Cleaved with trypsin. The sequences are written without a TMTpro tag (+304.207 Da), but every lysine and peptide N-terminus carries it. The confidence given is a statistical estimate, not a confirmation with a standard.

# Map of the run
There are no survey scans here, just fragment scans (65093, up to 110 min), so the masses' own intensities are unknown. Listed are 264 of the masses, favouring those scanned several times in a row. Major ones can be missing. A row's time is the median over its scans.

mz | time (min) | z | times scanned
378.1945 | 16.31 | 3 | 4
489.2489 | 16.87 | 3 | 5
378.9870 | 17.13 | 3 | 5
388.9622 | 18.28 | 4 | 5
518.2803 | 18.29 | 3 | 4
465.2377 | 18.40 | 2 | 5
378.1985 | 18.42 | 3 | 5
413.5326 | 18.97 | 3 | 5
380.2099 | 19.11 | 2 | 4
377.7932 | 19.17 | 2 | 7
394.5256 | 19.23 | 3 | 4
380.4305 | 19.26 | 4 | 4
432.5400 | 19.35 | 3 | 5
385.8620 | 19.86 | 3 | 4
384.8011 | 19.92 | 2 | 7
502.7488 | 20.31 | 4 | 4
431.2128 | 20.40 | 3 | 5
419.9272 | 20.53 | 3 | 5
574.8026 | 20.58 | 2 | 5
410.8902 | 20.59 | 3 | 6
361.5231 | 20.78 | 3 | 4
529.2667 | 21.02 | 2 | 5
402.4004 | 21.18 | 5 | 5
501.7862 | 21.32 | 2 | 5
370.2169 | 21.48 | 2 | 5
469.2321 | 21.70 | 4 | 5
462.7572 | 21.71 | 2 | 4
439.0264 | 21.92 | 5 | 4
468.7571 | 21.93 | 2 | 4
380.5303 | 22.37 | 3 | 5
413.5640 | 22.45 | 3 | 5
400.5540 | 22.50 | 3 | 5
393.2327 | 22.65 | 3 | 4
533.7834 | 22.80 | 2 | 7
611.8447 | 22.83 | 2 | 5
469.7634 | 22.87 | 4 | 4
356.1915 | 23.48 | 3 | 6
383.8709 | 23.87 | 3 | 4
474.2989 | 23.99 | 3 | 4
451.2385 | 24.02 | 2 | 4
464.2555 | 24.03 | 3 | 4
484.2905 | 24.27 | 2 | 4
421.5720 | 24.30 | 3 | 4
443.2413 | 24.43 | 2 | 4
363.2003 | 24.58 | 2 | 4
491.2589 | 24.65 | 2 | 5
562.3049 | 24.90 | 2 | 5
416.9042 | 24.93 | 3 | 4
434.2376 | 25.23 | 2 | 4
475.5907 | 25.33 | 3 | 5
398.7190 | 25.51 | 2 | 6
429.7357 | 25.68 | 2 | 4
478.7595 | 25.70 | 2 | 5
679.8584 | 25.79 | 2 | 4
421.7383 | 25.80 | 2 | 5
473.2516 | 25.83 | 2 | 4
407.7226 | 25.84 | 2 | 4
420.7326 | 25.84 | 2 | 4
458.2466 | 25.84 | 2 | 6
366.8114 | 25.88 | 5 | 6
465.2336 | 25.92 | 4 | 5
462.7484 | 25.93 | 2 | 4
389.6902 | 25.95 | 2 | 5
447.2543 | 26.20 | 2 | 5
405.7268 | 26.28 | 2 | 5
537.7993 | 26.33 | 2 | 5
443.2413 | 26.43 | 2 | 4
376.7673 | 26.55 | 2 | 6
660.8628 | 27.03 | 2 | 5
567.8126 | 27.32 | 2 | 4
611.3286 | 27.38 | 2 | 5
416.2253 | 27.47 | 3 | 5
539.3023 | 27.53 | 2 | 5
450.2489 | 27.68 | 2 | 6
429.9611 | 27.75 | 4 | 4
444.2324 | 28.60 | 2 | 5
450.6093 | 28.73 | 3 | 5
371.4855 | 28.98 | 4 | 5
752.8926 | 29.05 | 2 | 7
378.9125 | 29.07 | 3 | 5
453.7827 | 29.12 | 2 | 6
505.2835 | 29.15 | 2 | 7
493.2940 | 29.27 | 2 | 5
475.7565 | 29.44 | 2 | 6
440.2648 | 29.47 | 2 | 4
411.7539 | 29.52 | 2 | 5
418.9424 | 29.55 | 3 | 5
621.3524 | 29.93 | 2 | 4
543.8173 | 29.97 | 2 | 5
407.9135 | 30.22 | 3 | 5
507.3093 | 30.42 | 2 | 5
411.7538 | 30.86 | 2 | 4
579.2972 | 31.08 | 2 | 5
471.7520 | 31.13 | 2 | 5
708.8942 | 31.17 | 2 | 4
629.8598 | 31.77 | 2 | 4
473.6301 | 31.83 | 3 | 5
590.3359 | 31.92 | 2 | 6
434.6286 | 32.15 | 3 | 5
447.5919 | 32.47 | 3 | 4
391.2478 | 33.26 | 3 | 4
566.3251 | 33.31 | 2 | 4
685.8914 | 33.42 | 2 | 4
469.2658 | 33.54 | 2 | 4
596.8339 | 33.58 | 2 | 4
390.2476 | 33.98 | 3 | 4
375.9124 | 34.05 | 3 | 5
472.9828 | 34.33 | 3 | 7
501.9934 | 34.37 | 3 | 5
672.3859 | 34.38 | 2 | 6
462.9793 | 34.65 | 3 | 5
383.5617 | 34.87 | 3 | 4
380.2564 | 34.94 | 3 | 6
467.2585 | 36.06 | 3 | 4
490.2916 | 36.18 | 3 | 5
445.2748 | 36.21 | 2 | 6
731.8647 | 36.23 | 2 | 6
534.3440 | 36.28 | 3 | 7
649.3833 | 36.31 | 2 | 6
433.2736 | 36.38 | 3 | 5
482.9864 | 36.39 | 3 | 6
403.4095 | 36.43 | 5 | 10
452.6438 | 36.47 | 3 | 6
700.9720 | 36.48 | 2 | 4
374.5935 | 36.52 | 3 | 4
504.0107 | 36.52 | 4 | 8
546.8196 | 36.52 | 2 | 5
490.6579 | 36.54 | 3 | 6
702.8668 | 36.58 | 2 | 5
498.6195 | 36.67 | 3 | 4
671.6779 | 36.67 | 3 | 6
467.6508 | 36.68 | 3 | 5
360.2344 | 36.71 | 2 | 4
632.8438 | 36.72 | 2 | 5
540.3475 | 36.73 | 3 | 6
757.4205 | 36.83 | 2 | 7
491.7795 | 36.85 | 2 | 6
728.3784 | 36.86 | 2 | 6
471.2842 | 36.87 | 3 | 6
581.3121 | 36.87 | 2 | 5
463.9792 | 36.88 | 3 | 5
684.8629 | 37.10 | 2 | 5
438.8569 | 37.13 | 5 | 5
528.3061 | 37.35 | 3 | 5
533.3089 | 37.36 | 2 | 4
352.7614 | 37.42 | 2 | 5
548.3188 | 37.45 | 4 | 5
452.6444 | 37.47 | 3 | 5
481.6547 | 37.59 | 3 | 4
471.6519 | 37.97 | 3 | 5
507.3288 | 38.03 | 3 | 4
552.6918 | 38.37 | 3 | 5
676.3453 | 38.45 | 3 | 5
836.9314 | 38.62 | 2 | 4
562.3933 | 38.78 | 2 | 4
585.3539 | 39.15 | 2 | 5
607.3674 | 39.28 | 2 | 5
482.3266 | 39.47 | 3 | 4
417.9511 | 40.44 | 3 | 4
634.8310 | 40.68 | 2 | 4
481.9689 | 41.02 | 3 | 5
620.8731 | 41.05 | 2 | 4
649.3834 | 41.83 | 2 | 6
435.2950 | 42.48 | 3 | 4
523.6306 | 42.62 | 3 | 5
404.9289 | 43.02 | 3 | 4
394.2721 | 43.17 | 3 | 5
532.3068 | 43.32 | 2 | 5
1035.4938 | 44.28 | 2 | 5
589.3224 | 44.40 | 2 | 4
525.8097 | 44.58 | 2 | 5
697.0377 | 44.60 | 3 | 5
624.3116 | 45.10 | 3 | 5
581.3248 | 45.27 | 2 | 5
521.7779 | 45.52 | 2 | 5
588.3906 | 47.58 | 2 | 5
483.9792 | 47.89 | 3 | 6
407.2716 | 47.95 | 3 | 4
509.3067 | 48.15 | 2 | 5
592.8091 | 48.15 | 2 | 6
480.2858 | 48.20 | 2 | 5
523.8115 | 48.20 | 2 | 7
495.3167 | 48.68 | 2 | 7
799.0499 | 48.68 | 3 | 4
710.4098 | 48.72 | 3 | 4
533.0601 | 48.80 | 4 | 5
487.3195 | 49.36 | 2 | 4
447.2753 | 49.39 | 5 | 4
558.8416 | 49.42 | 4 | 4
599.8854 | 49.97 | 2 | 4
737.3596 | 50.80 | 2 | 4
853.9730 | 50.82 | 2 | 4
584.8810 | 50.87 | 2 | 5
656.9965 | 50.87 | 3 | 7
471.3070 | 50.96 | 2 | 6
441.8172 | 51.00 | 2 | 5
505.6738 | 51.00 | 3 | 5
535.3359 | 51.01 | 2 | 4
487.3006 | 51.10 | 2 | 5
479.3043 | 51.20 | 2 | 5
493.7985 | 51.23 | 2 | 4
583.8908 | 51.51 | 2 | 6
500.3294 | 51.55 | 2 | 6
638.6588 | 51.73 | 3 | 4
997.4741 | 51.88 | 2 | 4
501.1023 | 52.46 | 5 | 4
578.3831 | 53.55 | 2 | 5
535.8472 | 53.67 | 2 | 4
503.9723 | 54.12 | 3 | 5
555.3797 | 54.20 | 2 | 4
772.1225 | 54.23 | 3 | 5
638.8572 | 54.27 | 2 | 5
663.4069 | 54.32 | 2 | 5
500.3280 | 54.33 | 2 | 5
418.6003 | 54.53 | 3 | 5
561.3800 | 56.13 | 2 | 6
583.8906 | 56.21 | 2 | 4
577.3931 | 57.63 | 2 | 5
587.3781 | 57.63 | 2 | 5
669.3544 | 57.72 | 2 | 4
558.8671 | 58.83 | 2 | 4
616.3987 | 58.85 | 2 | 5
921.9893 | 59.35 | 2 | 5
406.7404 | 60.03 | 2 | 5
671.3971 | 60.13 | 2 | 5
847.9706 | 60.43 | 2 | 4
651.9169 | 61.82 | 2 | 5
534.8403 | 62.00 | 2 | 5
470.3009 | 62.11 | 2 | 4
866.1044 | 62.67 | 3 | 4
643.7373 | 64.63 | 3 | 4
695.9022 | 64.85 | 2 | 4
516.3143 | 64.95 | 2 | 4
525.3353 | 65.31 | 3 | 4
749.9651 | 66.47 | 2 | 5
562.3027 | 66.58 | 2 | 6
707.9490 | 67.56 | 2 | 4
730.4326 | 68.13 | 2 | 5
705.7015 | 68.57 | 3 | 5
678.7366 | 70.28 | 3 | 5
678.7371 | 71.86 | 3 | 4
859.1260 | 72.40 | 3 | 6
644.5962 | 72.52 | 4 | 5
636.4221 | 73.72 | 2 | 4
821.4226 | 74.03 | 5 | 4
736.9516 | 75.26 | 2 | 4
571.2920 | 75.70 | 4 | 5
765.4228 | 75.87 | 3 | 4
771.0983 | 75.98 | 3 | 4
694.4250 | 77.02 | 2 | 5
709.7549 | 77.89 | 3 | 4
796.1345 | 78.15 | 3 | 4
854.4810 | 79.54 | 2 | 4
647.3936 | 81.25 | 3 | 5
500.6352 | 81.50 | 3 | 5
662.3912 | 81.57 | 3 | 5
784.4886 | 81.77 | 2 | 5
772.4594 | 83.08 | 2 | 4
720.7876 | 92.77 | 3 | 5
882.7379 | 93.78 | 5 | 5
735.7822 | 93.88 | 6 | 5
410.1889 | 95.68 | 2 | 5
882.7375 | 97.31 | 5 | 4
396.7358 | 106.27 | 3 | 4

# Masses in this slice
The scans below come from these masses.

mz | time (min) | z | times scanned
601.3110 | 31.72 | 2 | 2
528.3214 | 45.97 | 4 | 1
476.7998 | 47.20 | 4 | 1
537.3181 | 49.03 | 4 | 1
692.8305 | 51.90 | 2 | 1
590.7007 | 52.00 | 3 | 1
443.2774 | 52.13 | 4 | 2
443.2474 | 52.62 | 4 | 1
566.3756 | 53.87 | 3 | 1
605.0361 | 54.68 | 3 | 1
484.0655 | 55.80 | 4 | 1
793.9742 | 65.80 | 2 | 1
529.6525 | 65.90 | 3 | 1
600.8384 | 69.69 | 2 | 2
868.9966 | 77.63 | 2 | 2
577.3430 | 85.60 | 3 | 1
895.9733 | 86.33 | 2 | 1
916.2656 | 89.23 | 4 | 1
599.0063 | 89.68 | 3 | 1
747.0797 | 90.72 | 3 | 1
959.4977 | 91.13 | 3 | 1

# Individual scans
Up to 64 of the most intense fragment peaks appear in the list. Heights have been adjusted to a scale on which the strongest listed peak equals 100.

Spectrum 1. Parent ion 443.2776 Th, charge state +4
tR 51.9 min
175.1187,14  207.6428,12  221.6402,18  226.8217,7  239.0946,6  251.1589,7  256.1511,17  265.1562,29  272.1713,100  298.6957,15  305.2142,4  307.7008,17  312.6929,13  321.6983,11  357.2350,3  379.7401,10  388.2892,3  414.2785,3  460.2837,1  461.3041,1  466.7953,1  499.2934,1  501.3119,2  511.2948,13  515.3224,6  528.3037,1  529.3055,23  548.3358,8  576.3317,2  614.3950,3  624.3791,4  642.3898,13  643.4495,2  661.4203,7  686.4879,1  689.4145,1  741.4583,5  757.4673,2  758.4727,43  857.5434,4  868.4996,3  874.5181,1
Fragment assignments:
* 175.1187 = y1 +R
* 272.1713 = y2 +P
* 466.7953 = y5^2 +LKD
* 515.3224 = y6^2 +P
* 221.6402 = b1^2 +H
* 529.3055 = b2 +S
* 265.1562 = b2^2
* 642.3898 = b3 +L
* 321.6983 = b3^2
* 741.4583 = b4 +V
* 511.2948 = b2-H2O
* 256.1511 = b2-H2O^2
* 624.3791 = b3-H2O
* 312.6929 = b3-H2O^2
* 414.2785 = a1
* 501.3119 = a2
* 614.3950 = a3
* 548.3358 = internal KD
* 643.4495 = internal PLK
* 661.4203 = internal LKD
* 758.4727 = internal PLKD
* 305.2142 = tag ion
Candidates:
#1 HSLVPLKDPR, probability 99%

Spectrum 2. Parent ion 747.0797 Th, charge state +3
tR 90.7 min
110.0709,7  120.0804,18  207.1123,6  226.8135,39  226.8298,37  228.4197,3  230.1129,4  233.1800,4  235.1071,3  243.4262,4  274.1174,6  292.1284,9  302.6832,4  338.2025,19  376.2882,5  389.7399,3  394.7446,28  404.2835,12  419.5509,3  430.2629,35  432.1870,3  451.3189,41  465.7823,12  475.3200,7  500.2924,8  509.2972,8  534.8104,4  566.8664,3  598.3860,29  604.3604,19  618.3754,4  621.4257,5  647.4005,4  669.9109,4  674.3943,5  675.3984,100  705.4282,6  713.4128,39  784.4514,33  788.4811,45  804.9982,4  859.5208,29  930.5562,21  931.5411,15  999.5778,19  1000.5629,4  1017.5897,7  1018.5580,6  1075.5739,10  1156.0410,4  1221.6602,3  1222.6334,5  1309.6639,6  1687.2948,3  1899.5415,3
Fragment assignments:
* 451.3189 = y1 +K
* 598.3860 = y2 +F
* 713.4128 = y3 +D
* 784.4514 = y4 +A
* 1018.5580 = y6 +SF
* 1075.5739 = y7 +G
* 1222.6334 = y8 +F
* 1309.6639 = y9 +S
* 404.2835 = b1 +V
* 475.3200 = b2 +A
* 604.3604 = b3 +E
* 675.3984 = b4 +A
* 788.4811 = b5 +I
* 859.5208 = b6 +A
* 930.5562 = b7 +A
* 1017.5897 = b8 +S
* 999.5778 = b8-H2O
* 376.2882 = a1
* 647.4005 = a4
* 207.1123 = internal SF-CO
* 230.1129 = internal AAS
* 235.1071 = internal SF
* 274.1174 = internal SFG-H2O
* 292.1284 = internal SFG
* 120.0804 = F immonium
Candidates:
#1 VAEAIAASFGSFADFK, probability 99%

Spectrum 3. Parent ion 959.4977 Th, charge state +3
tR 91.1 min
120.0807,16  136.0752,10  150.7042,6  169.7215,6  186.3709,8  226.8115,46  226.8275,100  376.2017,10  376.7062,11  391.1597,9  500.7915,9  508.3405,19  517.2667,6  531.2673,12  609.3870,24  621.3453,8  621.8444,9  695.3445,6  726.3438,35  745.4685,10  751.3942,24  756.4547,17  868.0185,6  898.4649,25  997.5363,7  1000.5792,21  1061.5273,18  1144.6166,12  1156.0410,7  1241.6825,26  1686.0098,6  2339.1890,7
Fragment assignments:
* 508.3405 = y2 +GK
* 609.3870 = y3 +T
* 756.4547 = y4 +F
* 1000.5792 = y6 +PF
* 500.7915 = y6^2
* 1241.6825 = y9 +PGS
* 621.3453 = y9^2
* 751.3942 = b4
* 898.4649 = b5 +F
* 1061.5273 = b6 +Y
* 391.1597 = internal FNE
* 120.0807 = F immonium
* 136.0752 = Y immonium
* 621.8444 = y9^2 isotope
Candidates:
#1 ELGM[+15.9949]FYFNELAPGSPFFTGK, probability 90%

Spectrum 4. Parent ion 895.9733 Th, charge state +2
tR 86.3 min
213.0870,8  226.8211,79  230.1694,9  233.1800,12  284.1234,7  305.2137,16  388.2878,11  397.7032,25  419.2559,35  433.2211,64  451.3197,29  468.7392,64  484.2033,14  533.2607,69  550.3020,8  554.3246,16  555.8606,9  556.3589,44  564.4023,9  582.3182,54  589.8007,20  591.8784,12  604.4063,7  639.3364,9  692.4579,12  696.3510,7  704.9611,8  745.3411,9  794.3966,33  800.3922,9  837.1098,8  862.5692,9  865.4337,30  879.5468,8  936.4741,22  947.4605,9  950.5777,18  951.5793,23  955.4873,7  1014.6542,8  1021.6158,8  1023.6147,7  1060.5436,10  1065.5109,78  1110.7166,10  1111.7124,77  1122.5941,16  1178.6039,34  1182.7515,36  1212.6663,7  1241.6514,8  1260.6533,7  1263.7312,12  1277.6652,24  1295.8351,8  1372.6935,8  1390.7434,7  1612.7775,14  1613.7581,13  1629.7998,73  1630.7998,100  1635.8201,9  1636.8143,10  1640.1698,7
Fragment assignments:
* 1241.6514 = y10
* 1372.6935 = y11 +M
* 419.2559 = b1 +N
* 550.3020 = b2 +M
* 800.3922 = b4 +SY
* 947.4605 = b5 +F
* 1060.5436 = b6 +L
* 1260.6533 = b8 +IS
* 305.2137 = tag ion
Candidates:
#1 NMSYFLISELNR, probability 60%
#2 NMSYFLLSELNR, probability 30%
The sequence fits with Ile and with Leu.
Likely interfering peptide: NYPDAAELVLLAPMKK [z=3] - y1 451.3197, b2 582.3182, b4 794.3966, b5 865.4337, b6 936.4741, b7 1065.5109, y4 1111.7124, b8 1178.6039, y5 1182.7515, b9 1277.6652, y6 1295.8351, b10 1390.7434

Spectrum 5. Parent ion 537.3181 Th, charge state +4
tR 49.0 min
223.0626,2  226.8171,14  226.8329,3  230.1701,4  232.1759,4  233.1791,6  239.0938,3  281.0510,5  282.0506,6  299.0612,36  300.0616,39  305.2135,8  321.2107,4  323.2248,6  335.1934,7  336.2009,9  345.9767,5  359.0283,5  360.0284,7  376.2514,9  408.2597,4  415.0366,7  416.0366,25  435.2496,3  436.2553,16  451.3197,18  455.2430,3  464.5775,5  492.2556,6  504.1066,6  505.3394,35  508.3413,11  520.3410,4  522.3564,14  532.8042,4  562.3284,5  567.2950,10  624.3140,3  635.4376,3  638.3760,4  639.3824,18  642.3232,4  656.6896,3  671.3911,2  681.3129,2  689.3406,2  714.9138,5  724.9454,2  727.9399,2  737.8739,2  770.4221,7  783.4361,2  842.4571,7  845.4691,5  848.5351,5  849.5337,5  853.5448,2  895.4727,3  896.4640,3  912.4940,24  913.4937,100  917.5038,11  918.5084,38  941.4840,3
Fragment assignments: none made
Candidates: none found

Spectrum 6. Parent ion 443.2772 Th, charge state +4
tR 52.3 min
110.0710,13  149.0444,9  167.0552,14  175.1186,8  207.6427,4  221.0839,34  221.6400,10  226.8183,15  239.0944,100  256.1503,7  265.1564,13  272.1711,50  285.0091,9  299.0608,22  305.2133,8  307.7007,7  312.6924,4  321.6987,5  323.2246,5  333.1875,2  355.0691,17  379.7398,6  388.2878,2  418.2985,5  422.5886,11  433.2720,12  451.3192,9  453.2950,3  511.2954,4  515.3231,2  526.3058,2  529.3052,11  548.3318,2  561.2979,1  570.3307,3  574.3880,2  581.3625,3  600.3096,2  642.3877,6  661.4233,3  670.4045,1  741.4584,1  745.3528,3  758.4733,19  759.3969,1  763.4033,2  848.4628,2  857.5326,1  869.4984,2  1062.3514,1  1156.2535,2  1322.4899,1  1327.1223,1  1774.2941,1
The same precursor as scan 1 and at about the same time. The peaks in common include scan 1's b2, b2^2, b3, b3^2, b4, y1, y2 and y6^2.
Fragment assignments:
* 175.1186 = y1 +R
* 272.1711 = y2 +P
* 515.3231 = y6^2
* 221.6400 = b1^2 +H
* 529.3052 = b2 +S
* 265.1564 = b2^2
* 642.3877 = b3 +L
* 321.6987 = b3^2
* 741.4584 = b4 +V
* 511.2954 = b2-H2O
* 256.1503 = b2-H2O^2
* 312.6924 = b3-H2O^2
* 661.4233 = internal LKD
* 758.4733 = internal PLKD
* 110.0710 = H immonium
* 305.2133 = tag ion
Candidates:
#1 HSLVPLKDPR, probability 99%

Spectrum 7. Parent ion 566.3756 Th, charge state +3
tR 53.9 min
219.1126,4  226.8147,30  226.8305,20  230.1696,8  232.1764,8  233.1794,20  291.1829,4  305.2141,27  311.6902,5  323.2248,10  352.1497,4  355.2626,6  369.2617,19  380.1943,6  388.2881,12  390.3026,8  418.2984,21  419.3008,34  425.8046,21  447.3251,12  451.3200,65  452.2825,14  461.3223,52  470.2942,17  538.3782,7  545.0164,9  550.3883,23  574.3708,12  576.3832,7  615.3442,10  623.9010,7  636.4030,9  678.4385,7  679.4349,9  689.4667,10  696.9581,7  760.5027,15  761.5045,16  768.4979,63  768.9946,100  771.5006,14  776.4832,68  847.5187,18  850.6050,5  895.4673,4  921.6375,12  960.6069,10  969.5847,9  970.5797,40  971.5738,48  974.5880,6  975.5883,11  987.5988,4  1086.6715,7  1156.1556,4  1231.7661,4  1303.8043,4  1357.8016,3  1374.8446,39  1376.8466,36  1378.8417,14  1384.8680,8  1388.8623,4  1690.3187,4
Fragment assignments:
* 451.3200 = y1 +K
* 550.3883 = y2 +V
* 679.4349 = y3 +E
* 776.4832 = y4 +P
* 847.5187 = y5 +A
* 960.6069 = y6 +L
* 369.2617 = b1^2 +K
* 850.6050 = b2 +L
* 425.8046 = b2^2
* 921.6375 = b3 +A
* 461.3223 = b3^2
* 574.3708 = b5^2 +PE
* 623.9010 = b6^2 +V
* 305.2141 = tag ion
Candidates:
#1 KLAPEVK, probability 99%

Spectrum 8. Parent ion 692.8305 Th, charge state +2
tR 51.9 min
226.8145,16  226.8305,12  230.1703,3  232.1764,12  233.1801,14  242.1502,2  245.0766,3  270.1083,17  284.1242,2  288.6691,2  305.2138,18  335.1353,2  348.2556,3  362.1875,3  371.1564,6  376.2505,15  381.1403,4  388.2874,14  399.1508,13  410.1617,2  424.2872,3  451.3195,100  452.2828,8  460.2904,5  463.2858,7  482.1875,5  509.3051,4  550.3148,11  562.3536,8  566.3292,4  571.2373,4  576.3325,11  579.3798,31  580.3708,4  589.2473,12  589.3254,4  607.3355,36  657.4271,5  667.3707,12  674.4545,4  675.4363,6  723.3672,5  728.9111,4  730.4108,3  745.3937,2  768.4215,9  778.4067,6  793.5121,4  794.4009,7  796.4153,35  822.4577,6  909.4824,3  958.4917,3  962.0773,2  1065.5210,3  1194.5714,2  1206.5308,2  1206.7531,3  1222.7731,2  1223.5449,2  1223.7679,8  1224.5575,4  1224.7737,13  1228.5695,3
Fragment assignments:
* 589.2473 = y6
* 452.2828 = b1 +F
* 509.3051 = b2 +G
* 566.3292 = b3 +G
* 667.3707 = b4 +T
* 796.4153 = b5 +E
* 1065.5210 = b8 +PGD
* 1194.5714 = b9 +E
* 571.2373 = y6-H2O
* 778.4067 = b5-H2O
* 424.2872 = a1
* 768.4215 = a5
* 305.2138 = tag ion
Candidates:
#1 FGGTEPGDETA, probability 95%

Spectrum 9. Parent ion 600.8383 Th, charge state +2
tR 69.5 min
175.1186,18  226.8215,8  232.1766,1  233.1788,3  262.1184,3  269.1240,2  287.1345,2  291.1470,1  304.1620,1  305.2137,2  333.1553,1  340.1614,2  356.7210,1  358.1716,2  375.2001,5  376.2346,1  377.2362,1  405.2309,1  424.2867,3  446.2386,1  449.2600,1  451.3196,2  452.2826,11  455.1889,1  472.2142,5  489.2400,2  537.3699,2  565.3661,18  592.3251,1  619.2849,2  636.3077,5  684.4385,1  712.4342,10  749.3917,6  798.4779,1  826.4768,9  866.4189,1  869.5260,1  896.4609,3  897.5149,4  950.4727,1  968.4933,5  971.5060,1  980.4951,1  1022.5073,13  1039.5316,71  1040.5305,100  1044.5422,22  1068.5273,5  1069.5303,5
Fragment assignments:
* 175.1186 = y1 +R
* 304.1620 = y2 +E
* 375.2001 = y3 +A
* 489.2400 = y4 +N
* 636.3077 = y5 +F
* 749.3917 = y6 +I
* 452.2826 = b1 +F
* 565.3661 = b2 +I
* 712.4342 = b3 +F
* 826.4768 = b4 +N
* 897.5149 = b5 +A
* 287.1345 = y2-NH3
* 358.1716 = y3-NH3
* 472.2142 = y4-NH3
* 619.2849 = y5-NH3
* 424.2867 = a1
* 537.3699 = a2
* 684.4385 = a3
* 798.4779 = a4
* 592.3251 = prec-NH3^2
* 333.1553 = internal FNA
* 446.2386 = internal IFNA
* 305.2137 = tag ion
Candidates:
#1 FIFNAER, probability 99%

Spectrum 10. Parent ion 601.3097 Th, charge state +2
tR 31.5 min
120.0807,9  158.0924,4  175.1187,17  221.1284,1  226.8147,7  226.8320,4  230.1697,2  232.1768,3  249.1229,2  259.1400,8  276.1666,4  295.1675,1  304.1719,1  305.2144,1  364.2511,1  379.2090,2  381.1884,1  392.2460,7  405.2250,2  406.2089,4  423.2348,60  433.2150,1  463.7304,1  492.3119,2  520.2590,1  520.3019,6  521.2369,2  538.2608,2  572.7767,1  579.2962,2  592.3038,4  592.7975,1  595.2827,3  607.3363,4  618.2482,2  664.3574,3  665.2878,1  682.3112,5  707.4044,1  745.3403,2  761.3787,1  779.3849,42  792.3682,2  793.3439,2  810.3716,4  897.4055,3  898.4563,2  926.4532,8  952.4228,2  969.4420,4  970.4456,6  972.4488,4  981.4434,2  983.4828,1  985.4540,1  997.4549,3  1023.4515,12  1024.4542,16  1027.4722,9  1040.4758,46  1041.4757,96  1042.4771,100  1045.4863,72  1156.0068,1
Fragment assignments:
* 175.1187 = y1 +R
* 276.1666 = y2 +T
* 423.2348 = y3 +F
* 538.2608 = y4 +D
* 595.2827 = y5 +G
* 682.3112 = y6 +S
* 810.3716 = y7 +Q
* 392.2460 = b1 +S
* 520.3019 = b2 +Q
* 607.3363 = b3 +S
* 664.3574 = b4 +G
* 779.3849 = b5 +D
* 926.4532 = b6 +F
* 158.0924 = y1-NH3
* 259.1400 = y2-NH3
* 405.2250 = y3-H2O
* 406.2089 = y3-NH3
* 521.2369 = y4-NH3
* 665.2878 = y6-NH3
* 792.3682 = y7-H2O
* 793.3439 = y7-NH3
* 761.3787 = b5-H2O
* 364.2511 = a1
* 492.3119 = a2
* 898.4563 = a6
* 592.3038 = prec-H2O^2
* 592.7975 = prec-NH3^2
* 120.0807 = F immonium
* 305.2144 = tag ion
Candidates:
#1 SQSGDFTR, probability 99%

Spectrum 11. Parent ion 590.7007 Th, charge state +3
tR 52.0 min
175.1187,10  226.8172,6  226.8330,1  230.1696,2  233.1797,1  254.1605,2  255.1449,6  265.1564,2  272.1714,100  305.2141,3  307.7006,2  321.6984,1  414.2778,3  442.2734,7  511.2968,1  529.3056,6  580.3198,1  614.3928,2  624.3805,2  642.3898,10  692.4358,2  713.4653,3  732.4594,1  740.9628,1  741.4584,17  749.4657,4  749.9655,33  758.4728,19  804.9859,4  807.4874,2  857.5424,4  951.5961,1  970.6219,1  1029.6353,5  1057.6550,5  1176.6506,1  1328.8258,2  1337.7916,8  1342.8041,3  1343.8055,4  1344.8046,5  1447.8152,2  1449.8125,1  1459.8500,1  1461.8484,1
Same neutral mass as scan 6, at another charge and at about the same time. Shared peaks include that scan's b2, b2^2, b3, b3^2, b4, y1 and y2.
Fragment assignments:
* 175.1187 = y1 +R
* 272.1714 = y2 +P
* 1029.6353 = y6
* 1328.8258 = y9 +SLV
* 442.2734 = b1 +H
* 529.3056 = b2 +S
* 265.1564 = b2^2
* 642.3898 = b3 +L
* 321.6984 = b3^2
* 741.4584 = b4 +V
* 951.5961 = b6 +PL
* 749.9655 = b8^2 +KD
* 254.1605 = y2-H2O
* 255.1449 = y2-NH3
* 511.2968 = b2-H2O
* 624.3805 = b3-H2O
* 740.9628 = b8-H2O^2
* 414.2778 = a1
* 614.3928 = a3
* 713.4653 = a4
* 758.4728 = internal PLKD
* 305.2141 = tag ion
Candidates:
#1 HSLVPLKDPR, probability 99%

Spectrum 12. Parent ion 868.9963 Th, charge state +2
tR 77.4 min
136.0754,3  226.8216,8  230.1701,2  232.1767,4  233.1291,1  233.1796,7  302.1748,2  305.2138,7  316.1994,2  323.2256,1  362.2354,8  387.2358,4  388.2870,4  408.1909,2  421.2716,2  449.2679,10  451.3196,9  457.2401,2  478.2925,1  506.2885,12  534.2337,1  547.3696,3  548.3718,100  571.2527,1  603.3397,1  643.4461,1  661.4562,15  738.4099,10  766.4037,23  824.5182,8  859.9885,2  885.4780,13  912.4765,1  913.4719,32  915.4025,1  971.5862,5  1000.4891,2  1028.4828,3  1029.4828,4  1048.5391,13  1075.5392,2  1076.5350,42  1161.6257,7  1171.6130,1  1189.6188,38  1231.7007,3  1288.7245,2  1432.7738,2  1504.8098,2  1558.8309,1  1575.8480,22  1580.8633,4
Fragment assignments:
* 451.3196 = y1 +K
* 548.3718 = y2 +P
* 661.4562 = y3 +L
* 824.5182 = y4 +Y
* 971.5862 = y5 +F
* 1231.7007 = y7 +PY
* 1288.7245 = y8 +G
* 362.2354 = b1 +G
* 449.2679 = b2 +S
* 506.2885 = b3 +G
* 603.3397 = b4 +P
* 766.4037 = b5 +Y
* 913.4719 = b6 +F
* 1076.5350 = b7 +Y
* 1189.6188 = b8 +L
* 643.4461 = y3-H2O
* 1171.6130 = b8-H2O
* 421.2716 = a2
* 478.2925 = a3
* 738.4099 = a5
* 885.4780 = a6
* 1048.5391 = a7
* 1161.6257 = a8
* 859.9885 = prec-H2O^2
* 408.1909 = internal PYF
* 571.2527 = internal PYFY
* 136.0754 = Y immonium
* 305.2138 = tag ion
Candidates:
#1 GSGPYFYLPK, probability 99%

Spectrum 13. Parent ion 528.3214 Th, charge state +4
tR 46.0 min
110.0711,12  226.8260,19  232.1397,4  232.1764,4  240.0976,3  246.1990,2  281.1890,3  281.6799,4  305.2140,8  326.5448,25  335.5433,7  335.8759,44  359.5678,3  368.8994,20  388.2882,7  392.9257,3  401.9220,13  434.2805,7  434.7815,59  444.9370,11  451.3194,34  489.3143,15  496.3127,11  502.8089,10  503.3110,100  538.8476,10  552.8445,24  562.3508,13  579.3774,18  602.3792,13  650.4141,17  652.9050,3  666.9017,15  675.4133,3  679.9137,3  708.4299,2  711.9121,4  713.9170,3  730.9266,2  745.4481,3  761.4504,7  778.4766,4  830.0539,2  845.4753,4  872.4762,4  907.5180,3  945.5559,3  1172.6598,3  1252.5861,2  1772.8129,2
Fragment assignments:
* 451.3194 = y1 +K
* 579.3774 = y2 +Q
* 650.4141 = y3 +A
* 778.4766 = y4 +Q
* 907.5180 = y5 +E
* 434.7815 = b2^2 +MK
* 503.3110 = b3^2 +H
* 335.8759 = b3^3
* 552.8445 = b4^2 +V
* 368.8994 = b4^3
* 602.3792 = b5^2 +V
* 401.9220 = b5^3
* 666.9017 = b6^2 +E
* 444.9370 = b6^3
* 730.9266 = b7^2 +Q
* 562.3508 = y2-NH3
* 281.6799 = y2-NH3^2
* 761.4504 = y4-NH3
* 110.0711 = H immonium
* 305.2140 = tag ion
Candidates:
#1 MKHVVEQAQK, probability 99%

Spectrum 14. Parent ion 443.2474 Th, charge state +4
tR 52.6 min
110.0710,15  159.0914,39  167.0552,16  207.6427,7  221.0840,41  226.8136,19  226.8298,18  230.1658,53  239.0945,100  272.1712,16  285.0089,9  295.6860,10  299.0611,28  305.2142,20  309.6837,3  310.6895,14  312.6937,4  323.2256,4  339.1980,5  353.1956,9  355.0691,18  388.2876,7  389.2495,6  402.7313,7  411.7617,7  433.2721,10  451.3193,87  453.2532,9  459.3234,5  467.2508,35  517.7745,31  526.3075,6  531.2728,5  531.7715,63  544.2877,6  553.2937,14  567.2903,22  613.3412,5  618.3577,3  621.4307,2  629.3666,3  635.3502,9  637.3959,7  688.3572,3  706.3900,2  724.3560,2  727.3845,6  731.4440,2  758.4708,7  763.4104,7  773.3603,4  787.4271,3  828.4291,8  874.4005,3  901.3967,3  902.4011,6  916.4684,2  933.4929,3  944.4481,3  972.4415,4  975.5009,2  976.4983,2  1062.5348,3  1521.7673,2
Fragment assignments:
* 451.3193 = y1 +K
* 637.3959 = y2 +W
* 353.1956 = b3^2 +RDE
* 402.7313 = b4^2 +V
* 933.4929 = b5 +E
* 467.2508 = b5^2
* 1062.5348 = b6 +E
* 531.7715 = b6^2
* 567.2903 = b7^2 +A
* 310.6895 = y2-NH3^2
* 688.3572 = b3-NH3
* 787.4271 = b4-NH3
* 916.4684 = b5-NH3
* 159.0914 = W immonium
* 305.2142 = tag ion
Candidates:
#1 RDEVEEAWK, probability 99%

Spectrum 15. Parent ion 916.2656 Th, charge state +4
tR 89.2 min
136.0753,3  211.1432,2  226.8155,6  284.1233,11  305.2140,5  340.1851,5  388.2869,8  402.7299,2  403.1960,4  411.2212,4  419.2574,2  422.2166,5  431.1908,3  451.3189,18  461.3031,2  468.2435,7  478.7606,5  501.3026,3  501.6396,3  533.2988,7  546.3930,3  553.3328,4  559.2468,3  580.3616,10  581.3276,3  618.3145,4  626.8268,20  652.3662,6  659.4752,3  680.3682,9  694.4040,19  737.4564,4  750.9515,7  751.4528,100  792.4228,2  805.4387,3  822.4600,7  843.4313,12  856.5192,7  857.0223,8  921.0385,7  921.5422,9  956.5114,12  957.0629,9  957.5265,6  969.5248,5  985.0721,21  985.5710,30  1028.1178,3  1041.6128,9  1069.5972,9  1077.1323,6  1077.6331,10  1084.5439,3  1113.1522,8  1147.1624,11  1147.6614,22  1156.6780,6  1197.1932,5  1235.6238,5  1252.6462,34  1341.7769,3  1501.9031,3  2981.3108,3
Fragment assignments:
* 451.3189 = y1 +K
* 580.3616 = y2 +E
* 694.4040 = y3 +N
* 822.4600 = y4 +Q
* 969.5248 = y5 +F
* 1252.6462 = y8 +PAD
* 626.8268 = y8^2
* 419.2574 = b1 +N
* 533.2988 = b2 +N
* 680.3682 = b3 +F
* 843.4313 = b4 +Y
* 956.5114 = b5 +L
* 1069.5972 = b6 +I
* 1501.9031 = b7 +K
* 751.4528 = b7^2
* 856.5192 = b9^2 +PI
* 921.0385 = b10^2 +E
* 985.0721 = b12^2 +AG
* 1041.6128 = b13^2 +L
* 1077.1323 = b14^2 +A
* 805.4387 = y4-NH3
* 402.7299 = y4-H2O^2
* 1235.6238 = y8-NH3
* 618.3145 = y8-NH3^2
* 1147.1624 = b16-H2O^2
* 1147.6614 = b16-NH3^2
* 1197.1932 = b17-NH3^2
* 652.3662 = a3
* 211.1432 = internal PI
* 284.1233 = internal PAD
* 340.1851 = internal PIE
* 411.2212 = internal PIEA
* 431.1908 = internal PADF
* 468.2435 = internal PIEAG
* 546.3930 = internal IK
* 559.2468 = internal PADFQ
* 581.3276 = internal PIEAGL
* 659.4752 = internal LIK
* 136.0753 = Y immonium
* 305.2140 = tag ion
* 857.0223 = b9^2 isotope
* 921.5422 = b10^2 isotope
* 985.5710 = b12^2 isotope
* 1077.6331 = b14^2 isotope
Candidates:
#1 NNFYLIKPIEAGLAASVPADFQNEK, probability 99%

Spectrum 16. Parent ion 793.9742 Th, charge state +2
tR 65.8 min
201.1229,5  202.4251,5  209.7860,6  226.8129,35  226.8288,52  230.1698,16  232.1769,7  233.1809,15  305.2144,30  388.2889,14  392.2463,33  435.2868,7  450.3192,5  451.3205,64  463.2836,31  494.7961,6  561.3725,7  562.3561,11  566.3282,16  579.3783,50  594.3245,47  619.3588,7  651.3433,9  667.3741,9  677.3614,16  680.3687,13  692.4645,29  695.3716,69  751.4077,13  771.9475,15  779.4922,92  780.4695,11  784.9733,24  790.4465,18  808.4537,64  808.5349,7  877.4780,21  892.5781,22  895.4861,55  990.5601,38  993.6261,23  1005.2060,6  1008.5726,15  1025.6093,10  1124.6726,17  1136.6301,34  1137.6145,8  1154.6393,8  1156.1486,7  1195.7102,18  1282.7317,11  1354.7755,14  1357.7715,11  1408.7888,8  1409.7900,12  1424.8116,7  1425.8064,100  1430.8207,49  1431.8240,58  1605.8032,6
Fragment assignments:
* 451.3205 = y1 +K
* 579.3783 = y2 +Q
* 692.4645 = y3 +L
* 779.4922 = y4 +S
* 892.5781 = y5 +I
* 993.6261 = y6 +T
* 1124.6726 = y7 +M
* 1195.7102 = y8 +A
* 392.2463 = b1 +S
* 463.2836 = b2 +A
* 594.3245 = b3 +M
* 695.3716 = b4 +T
* 808.4537 = b5 +I
* 895.4861 = b6 +S
* 1008.5726 = b7 +L
* 1136.6301 = b8 +Q
* 562.3561 = y2-NH3
* 677.3614 = b4-H2O
* 790.4465 = b5-H2O
* 877.4780 = b6-H2O
* 990.5601 = b7-H2O
* 435.2868 = a2
* 566.3282 = a3
* 667.3741 = a4
* 784.9733 = prec-H2O^2
* 201.1229 = internal IS
* 305.2144 = tag ion
Candidates:
#1 SAMTISLQK, probability 99%

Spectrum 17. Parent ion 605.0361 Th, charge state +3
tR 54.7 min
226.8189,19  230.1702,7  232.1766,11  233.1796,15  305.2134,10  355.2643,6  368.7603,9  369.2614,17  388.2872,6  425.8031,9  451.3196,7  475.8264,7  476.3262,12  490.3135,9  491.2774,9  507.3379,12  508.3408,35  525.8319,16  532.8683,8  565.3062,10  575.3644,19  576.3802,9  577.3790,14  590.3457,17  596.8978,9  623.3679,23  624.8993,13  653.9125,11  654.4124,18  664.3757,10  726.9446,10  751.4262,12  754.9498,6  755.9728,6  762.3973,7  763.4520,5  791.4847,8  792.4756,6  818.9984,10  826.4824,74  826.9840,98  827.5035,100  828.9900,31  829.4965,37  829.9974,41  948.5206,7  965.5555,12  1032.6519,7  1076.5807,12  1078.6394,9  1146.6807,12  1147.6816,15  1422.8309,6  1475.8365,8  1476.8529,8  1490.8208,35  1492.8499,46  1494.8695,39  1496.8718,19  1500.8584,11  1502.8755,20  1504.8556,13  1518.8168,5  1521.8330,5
Fragment assignments:
* 565.3062 = y5
* 664.3757 = y6 +V
* 763.4520 = y7 +V
* 948.5206 = y9 +NA
* 1076.5807 = y10 +Q
* 369.2614 = b1^2 +K
* 490.3135 = b3^2 +QN
* 525.8319 = b4^2 +A
* 575.3644 = b5^2 +V
* 624.8993 = b6^2 +V
* 726.9446 = b8^2 +FG
* 1032.6519 = b4-H2O
* 305.2134 = tag ion
Candidates:
#1 KQNAVVFGVSR, probability 90%

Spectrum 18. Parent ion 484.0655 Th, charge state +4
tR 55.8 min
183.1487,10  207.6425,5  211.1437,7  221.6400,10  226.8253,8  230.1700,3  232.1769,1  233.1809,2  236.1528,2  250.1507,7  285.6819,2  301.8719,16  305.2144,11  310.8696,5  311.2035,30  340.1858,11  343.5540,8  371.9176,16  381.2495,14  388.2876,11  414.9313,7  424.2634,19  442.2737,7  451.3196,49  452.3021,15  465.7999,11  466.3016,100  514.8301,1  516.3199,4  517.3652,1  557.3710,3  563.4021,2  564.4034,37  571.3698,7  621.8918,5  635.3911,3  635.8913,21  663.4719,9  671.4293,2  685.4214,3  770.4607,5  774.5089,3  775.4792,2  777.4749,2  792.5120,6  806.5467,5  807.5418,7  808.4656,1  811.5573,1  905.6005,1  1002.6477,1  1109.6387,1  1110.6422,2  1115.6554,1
Fragment assignments:
* 451.3196 = y1 +K
* 564.4034 = y2 +L
* 663.4719 = y3 +V
* 792.5120 = y4 +E
* 905.6005 = y5 +L
* 1002.6477 = y6 +P
* 442.2737 = b1 +H
* 221.6400 = b1^2
* 250.1507 = b2^2 +G
* 466.3016 = b3^2 +K
* 311.2035 = b3^3
* 514.8301 = b4^2 +P
* 343.5540 = b4^3
* 571.3698 = b5^2 +L
* 381.2495 = b5^3
* 635.8913 = b6^2 +E
* 424.2634 = b6^3
* 685.4214 = b7^2 +V
* 774.5089 = y4-H2O
* 183.1487 = internal PL-CO
* 211.1437 = internal PL
* 340.1858 = internal PLE
* 305.2144 = tag ion
Candidates:
#1 HGKPLEVLK, probability 99%

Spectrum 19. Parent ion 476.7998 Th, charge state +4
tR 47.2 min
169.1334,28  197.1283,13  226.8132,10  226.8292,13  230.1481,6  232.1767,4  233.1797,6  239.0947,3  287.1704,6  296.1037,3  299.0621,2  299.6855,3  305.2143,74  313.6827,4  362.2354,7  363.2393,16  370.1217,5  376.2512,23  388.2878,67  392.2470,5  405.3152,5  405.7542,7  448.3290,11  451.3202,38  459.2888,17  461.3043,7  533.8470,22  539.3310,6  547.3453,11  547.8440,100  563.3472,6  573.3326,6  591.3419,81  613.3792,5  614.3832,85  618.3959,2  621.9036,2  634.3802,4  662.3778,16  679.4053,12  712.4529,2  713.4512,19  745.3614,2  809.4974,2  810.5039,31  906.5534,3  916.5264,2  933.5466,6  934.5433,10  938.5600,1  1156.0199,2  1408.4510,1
Fragment assignments:
* 451.3202 = y1 +K
* 614.3832 = y2 +Y
* 713.4512 = y3 +V
* 810.5039 = y4 +P
* 405.7542 = y4^2
* 621.9036 = y5^2 +K
* 376.2512 = b1 +A
* 591.3419 = b3 +TN
* 662.3778 = b4 +A
* 547.8440 = b5^2 +K
* 459.2888 = b2-H2O
* 573.3326 = b3-H2O
* 539.3310 = b5-NH3^2
* 563.3472 = a3
* 634.3802 = a4
* 169.1334 = internal PV-CO
* 197.1283 = internal PV
* 305.2143 = tag ion
Candidates:
#1 ATNAKPVYK, probability 99%

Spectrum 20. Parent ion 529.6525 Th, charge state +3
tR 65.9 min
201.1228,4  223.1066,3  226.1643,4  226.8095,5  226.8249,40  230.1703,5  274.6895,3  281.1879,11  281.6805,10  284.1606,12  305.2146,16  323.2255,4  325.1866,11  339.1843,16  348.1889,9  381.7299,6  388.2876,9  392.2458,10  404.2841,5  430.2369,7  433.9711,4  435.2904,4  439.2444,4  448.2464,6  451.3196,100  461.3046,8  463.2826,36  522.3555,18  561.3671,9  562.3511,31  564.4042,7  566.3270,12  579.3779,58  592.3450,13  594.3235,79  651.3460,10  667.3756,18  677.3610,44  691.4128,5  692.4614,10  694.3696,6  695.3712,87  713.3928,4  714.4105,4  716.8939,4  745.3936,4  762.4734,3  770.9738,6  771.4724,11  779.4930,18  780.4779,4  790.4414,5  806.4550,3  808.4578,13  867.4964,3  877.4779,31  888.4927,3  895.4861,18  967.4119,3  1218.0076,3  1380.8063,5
The same neutral mass as scan 16, in a different charge state and at about the same time. The peaks in common include scan 16's b3, b4, b5, b6, y1, y2, y3 and y4.
Fragment assignments:
* 451.3196 = y1 +K
* 226.1643 = y1^2
* 579.3779 = y2 +Q
* 692.4614 = y3 +L
* 779.4930 = y4 +S
* 392.2458 = b1 +S
* 463.2826 = b2 +A
* 594.3235 = b3 +M
* 695.3712 = b4 +T
* 808.4578 = b5 +I
* 895.4861 = b6 +S
* 561.3671 = y2-H2O
* 562.3511 = y2-NH3
* 281.6805 = y2-NH3^2
* 762.4734 = y4-NH3
* 677.3610 = b4-H2O
* 790.4414 = b5-H2O
* 877.4779 = b6-H2O
* 435.2904 = a2
* 566.3270 = a3
* 667.3756 = a4
* 867.4964 = a6
* 201.1228 = internal IS
* 305.2146 = tag ion
Candidates:
#1 SAMTISLQK, probability 99%

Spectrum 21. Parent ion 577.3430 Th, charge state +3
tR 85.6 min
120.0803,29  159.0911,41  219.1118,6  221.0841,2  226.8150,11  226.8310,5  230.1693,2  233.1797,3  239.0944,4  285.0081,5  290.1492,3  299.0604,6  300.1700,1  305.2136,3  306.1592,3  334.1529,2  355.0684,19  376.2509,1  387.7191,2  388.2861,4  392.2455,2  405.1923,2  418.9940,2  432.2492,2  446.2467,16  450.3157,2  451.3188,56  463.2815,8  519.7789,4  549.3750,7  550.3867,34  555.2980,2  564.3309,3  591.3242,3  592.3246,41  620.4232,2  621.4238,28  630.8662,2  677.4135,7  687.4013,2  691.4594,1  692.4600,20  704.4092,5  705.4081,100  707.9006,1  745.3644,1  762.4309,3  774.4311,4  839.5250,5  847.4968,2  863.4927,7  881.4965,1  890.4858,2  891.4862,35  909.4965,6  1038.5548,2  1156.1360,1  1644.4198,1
Fragment assignments:
* 451.3188 = y1 +K
* 550.3867 = y2 +V
* 621.4238 = y3 +A
* 692.4600 = y4 +A
* 839.5250 = y5 +F
* 392.2455 = b1 +S
* 463.2815 = b2 +A
* 592.3246 = b3 +E
* 705.4081 = b4 +L
* 891.4862 = b5 +W
* 1038.5548 = b6 +F
* 687.4013 = b4-H2O
* 564.3309 = a3
* 677.4135 = a4
* 863.4927 = a5
* 219.1118 = internal FA
* 290.1492 = internal FAA
* 300.1700 = internal LW
* 306.1592 = internal WF-CO
* 334.1529 = internal WF
* 405.1923 = internal WFA
* 120.0803 = F immonium
* 159.0911 = W immonium
* 305.2136 = tag ion
Candidates:
#1 SAELWFAAVK, probability 99%

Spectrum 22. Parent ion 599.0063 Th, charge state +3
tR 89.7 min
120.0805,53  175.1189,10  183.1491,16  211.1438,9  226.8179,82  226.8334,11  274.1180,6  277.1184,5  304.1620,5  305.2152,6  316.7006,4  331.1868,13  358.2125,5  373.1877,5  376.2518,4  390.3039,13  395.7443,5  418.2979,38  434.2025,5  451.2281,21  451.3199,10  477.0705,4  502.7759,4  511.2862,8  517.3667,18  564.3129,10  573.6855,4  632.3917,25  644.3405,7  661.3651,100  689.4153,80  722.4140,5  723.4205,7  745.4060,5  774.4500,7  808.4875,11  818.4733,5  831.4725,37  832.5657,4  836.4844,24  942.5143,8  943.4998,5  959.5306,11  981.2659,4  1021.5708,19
Fragment assignments:
* 175.1189 = y1 +R
* 304.1620 = y2 +E
* 451.2281 = y3 +F
* 564.3129 = y4 +I
* 661.3651 = y5 +P
* 331.1868 = y5^2
* 774.4500 = y6 +L
* 831.4725 = y7 +G
* 959.5306 = y8 +Q
* 418.2979 = b1 +L
* 517.3667 = b2 +V
* 632.3917 = b3 +D
* 689.4153 = b4 +G
* 836.4844 = b5 +F
* 1021.5708 = b7 +QG
* 434.2025 = y3-NH3
* 644.3405 = y5-NH3
* 818.4733 = b5-H2O
* 390.3039 = a1
* 808.4875 = a5
* 183.1491 = internal LP-CO
* 211.1438 = internal LP
* 277.1184 = internal FE
* 358.2125 = internal PIF
* 120.0805 = F immonium
* 305.2152 = tag ion
Candidates:
#1 LVDGFQGLPIFER, probability 99%

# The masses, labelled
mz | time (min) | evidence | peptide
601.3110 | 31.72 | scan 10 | SQSGDFTR
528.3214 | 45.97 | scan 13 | MKHVVEQAQK
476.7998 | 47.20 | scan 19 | ATNAKPVYK
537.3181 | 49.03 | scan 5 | unknown
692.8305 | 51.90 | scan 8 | FGGTEPGDETA
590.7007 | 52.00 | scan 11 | HSLVPLKDPR
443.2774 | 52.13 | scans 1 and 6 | HSLVPLKDPR
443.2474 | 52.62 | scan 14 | RDEVEEAWK
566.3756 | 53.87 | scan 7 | KLAPEVK
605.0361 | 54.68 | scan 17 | KQNAVVFGVSR
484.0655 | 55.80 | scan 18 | HGKPLEVLK
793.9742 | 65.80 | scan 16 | SAMTISLQK
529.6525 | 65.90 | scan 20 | SAMTISLQK
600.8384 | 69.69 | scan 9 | FIFNAER
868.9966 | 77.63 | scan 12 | GSGPYFYLPK
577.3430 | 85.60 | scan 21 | SAELWFAAVK
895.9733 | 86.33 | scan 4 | NMSYFLISELNR (I or L uncertain)
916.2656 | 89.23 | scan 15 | NNFYLIKPIEAGLAASVPADFQNEK
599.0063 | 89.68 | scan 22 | LVDGFQGLPIFER
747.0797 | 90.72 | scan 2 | VAEAIAASFGSFADFK
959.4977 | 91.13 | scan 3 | ELGM[+15.9949]FYFNELAPGSPFFTGK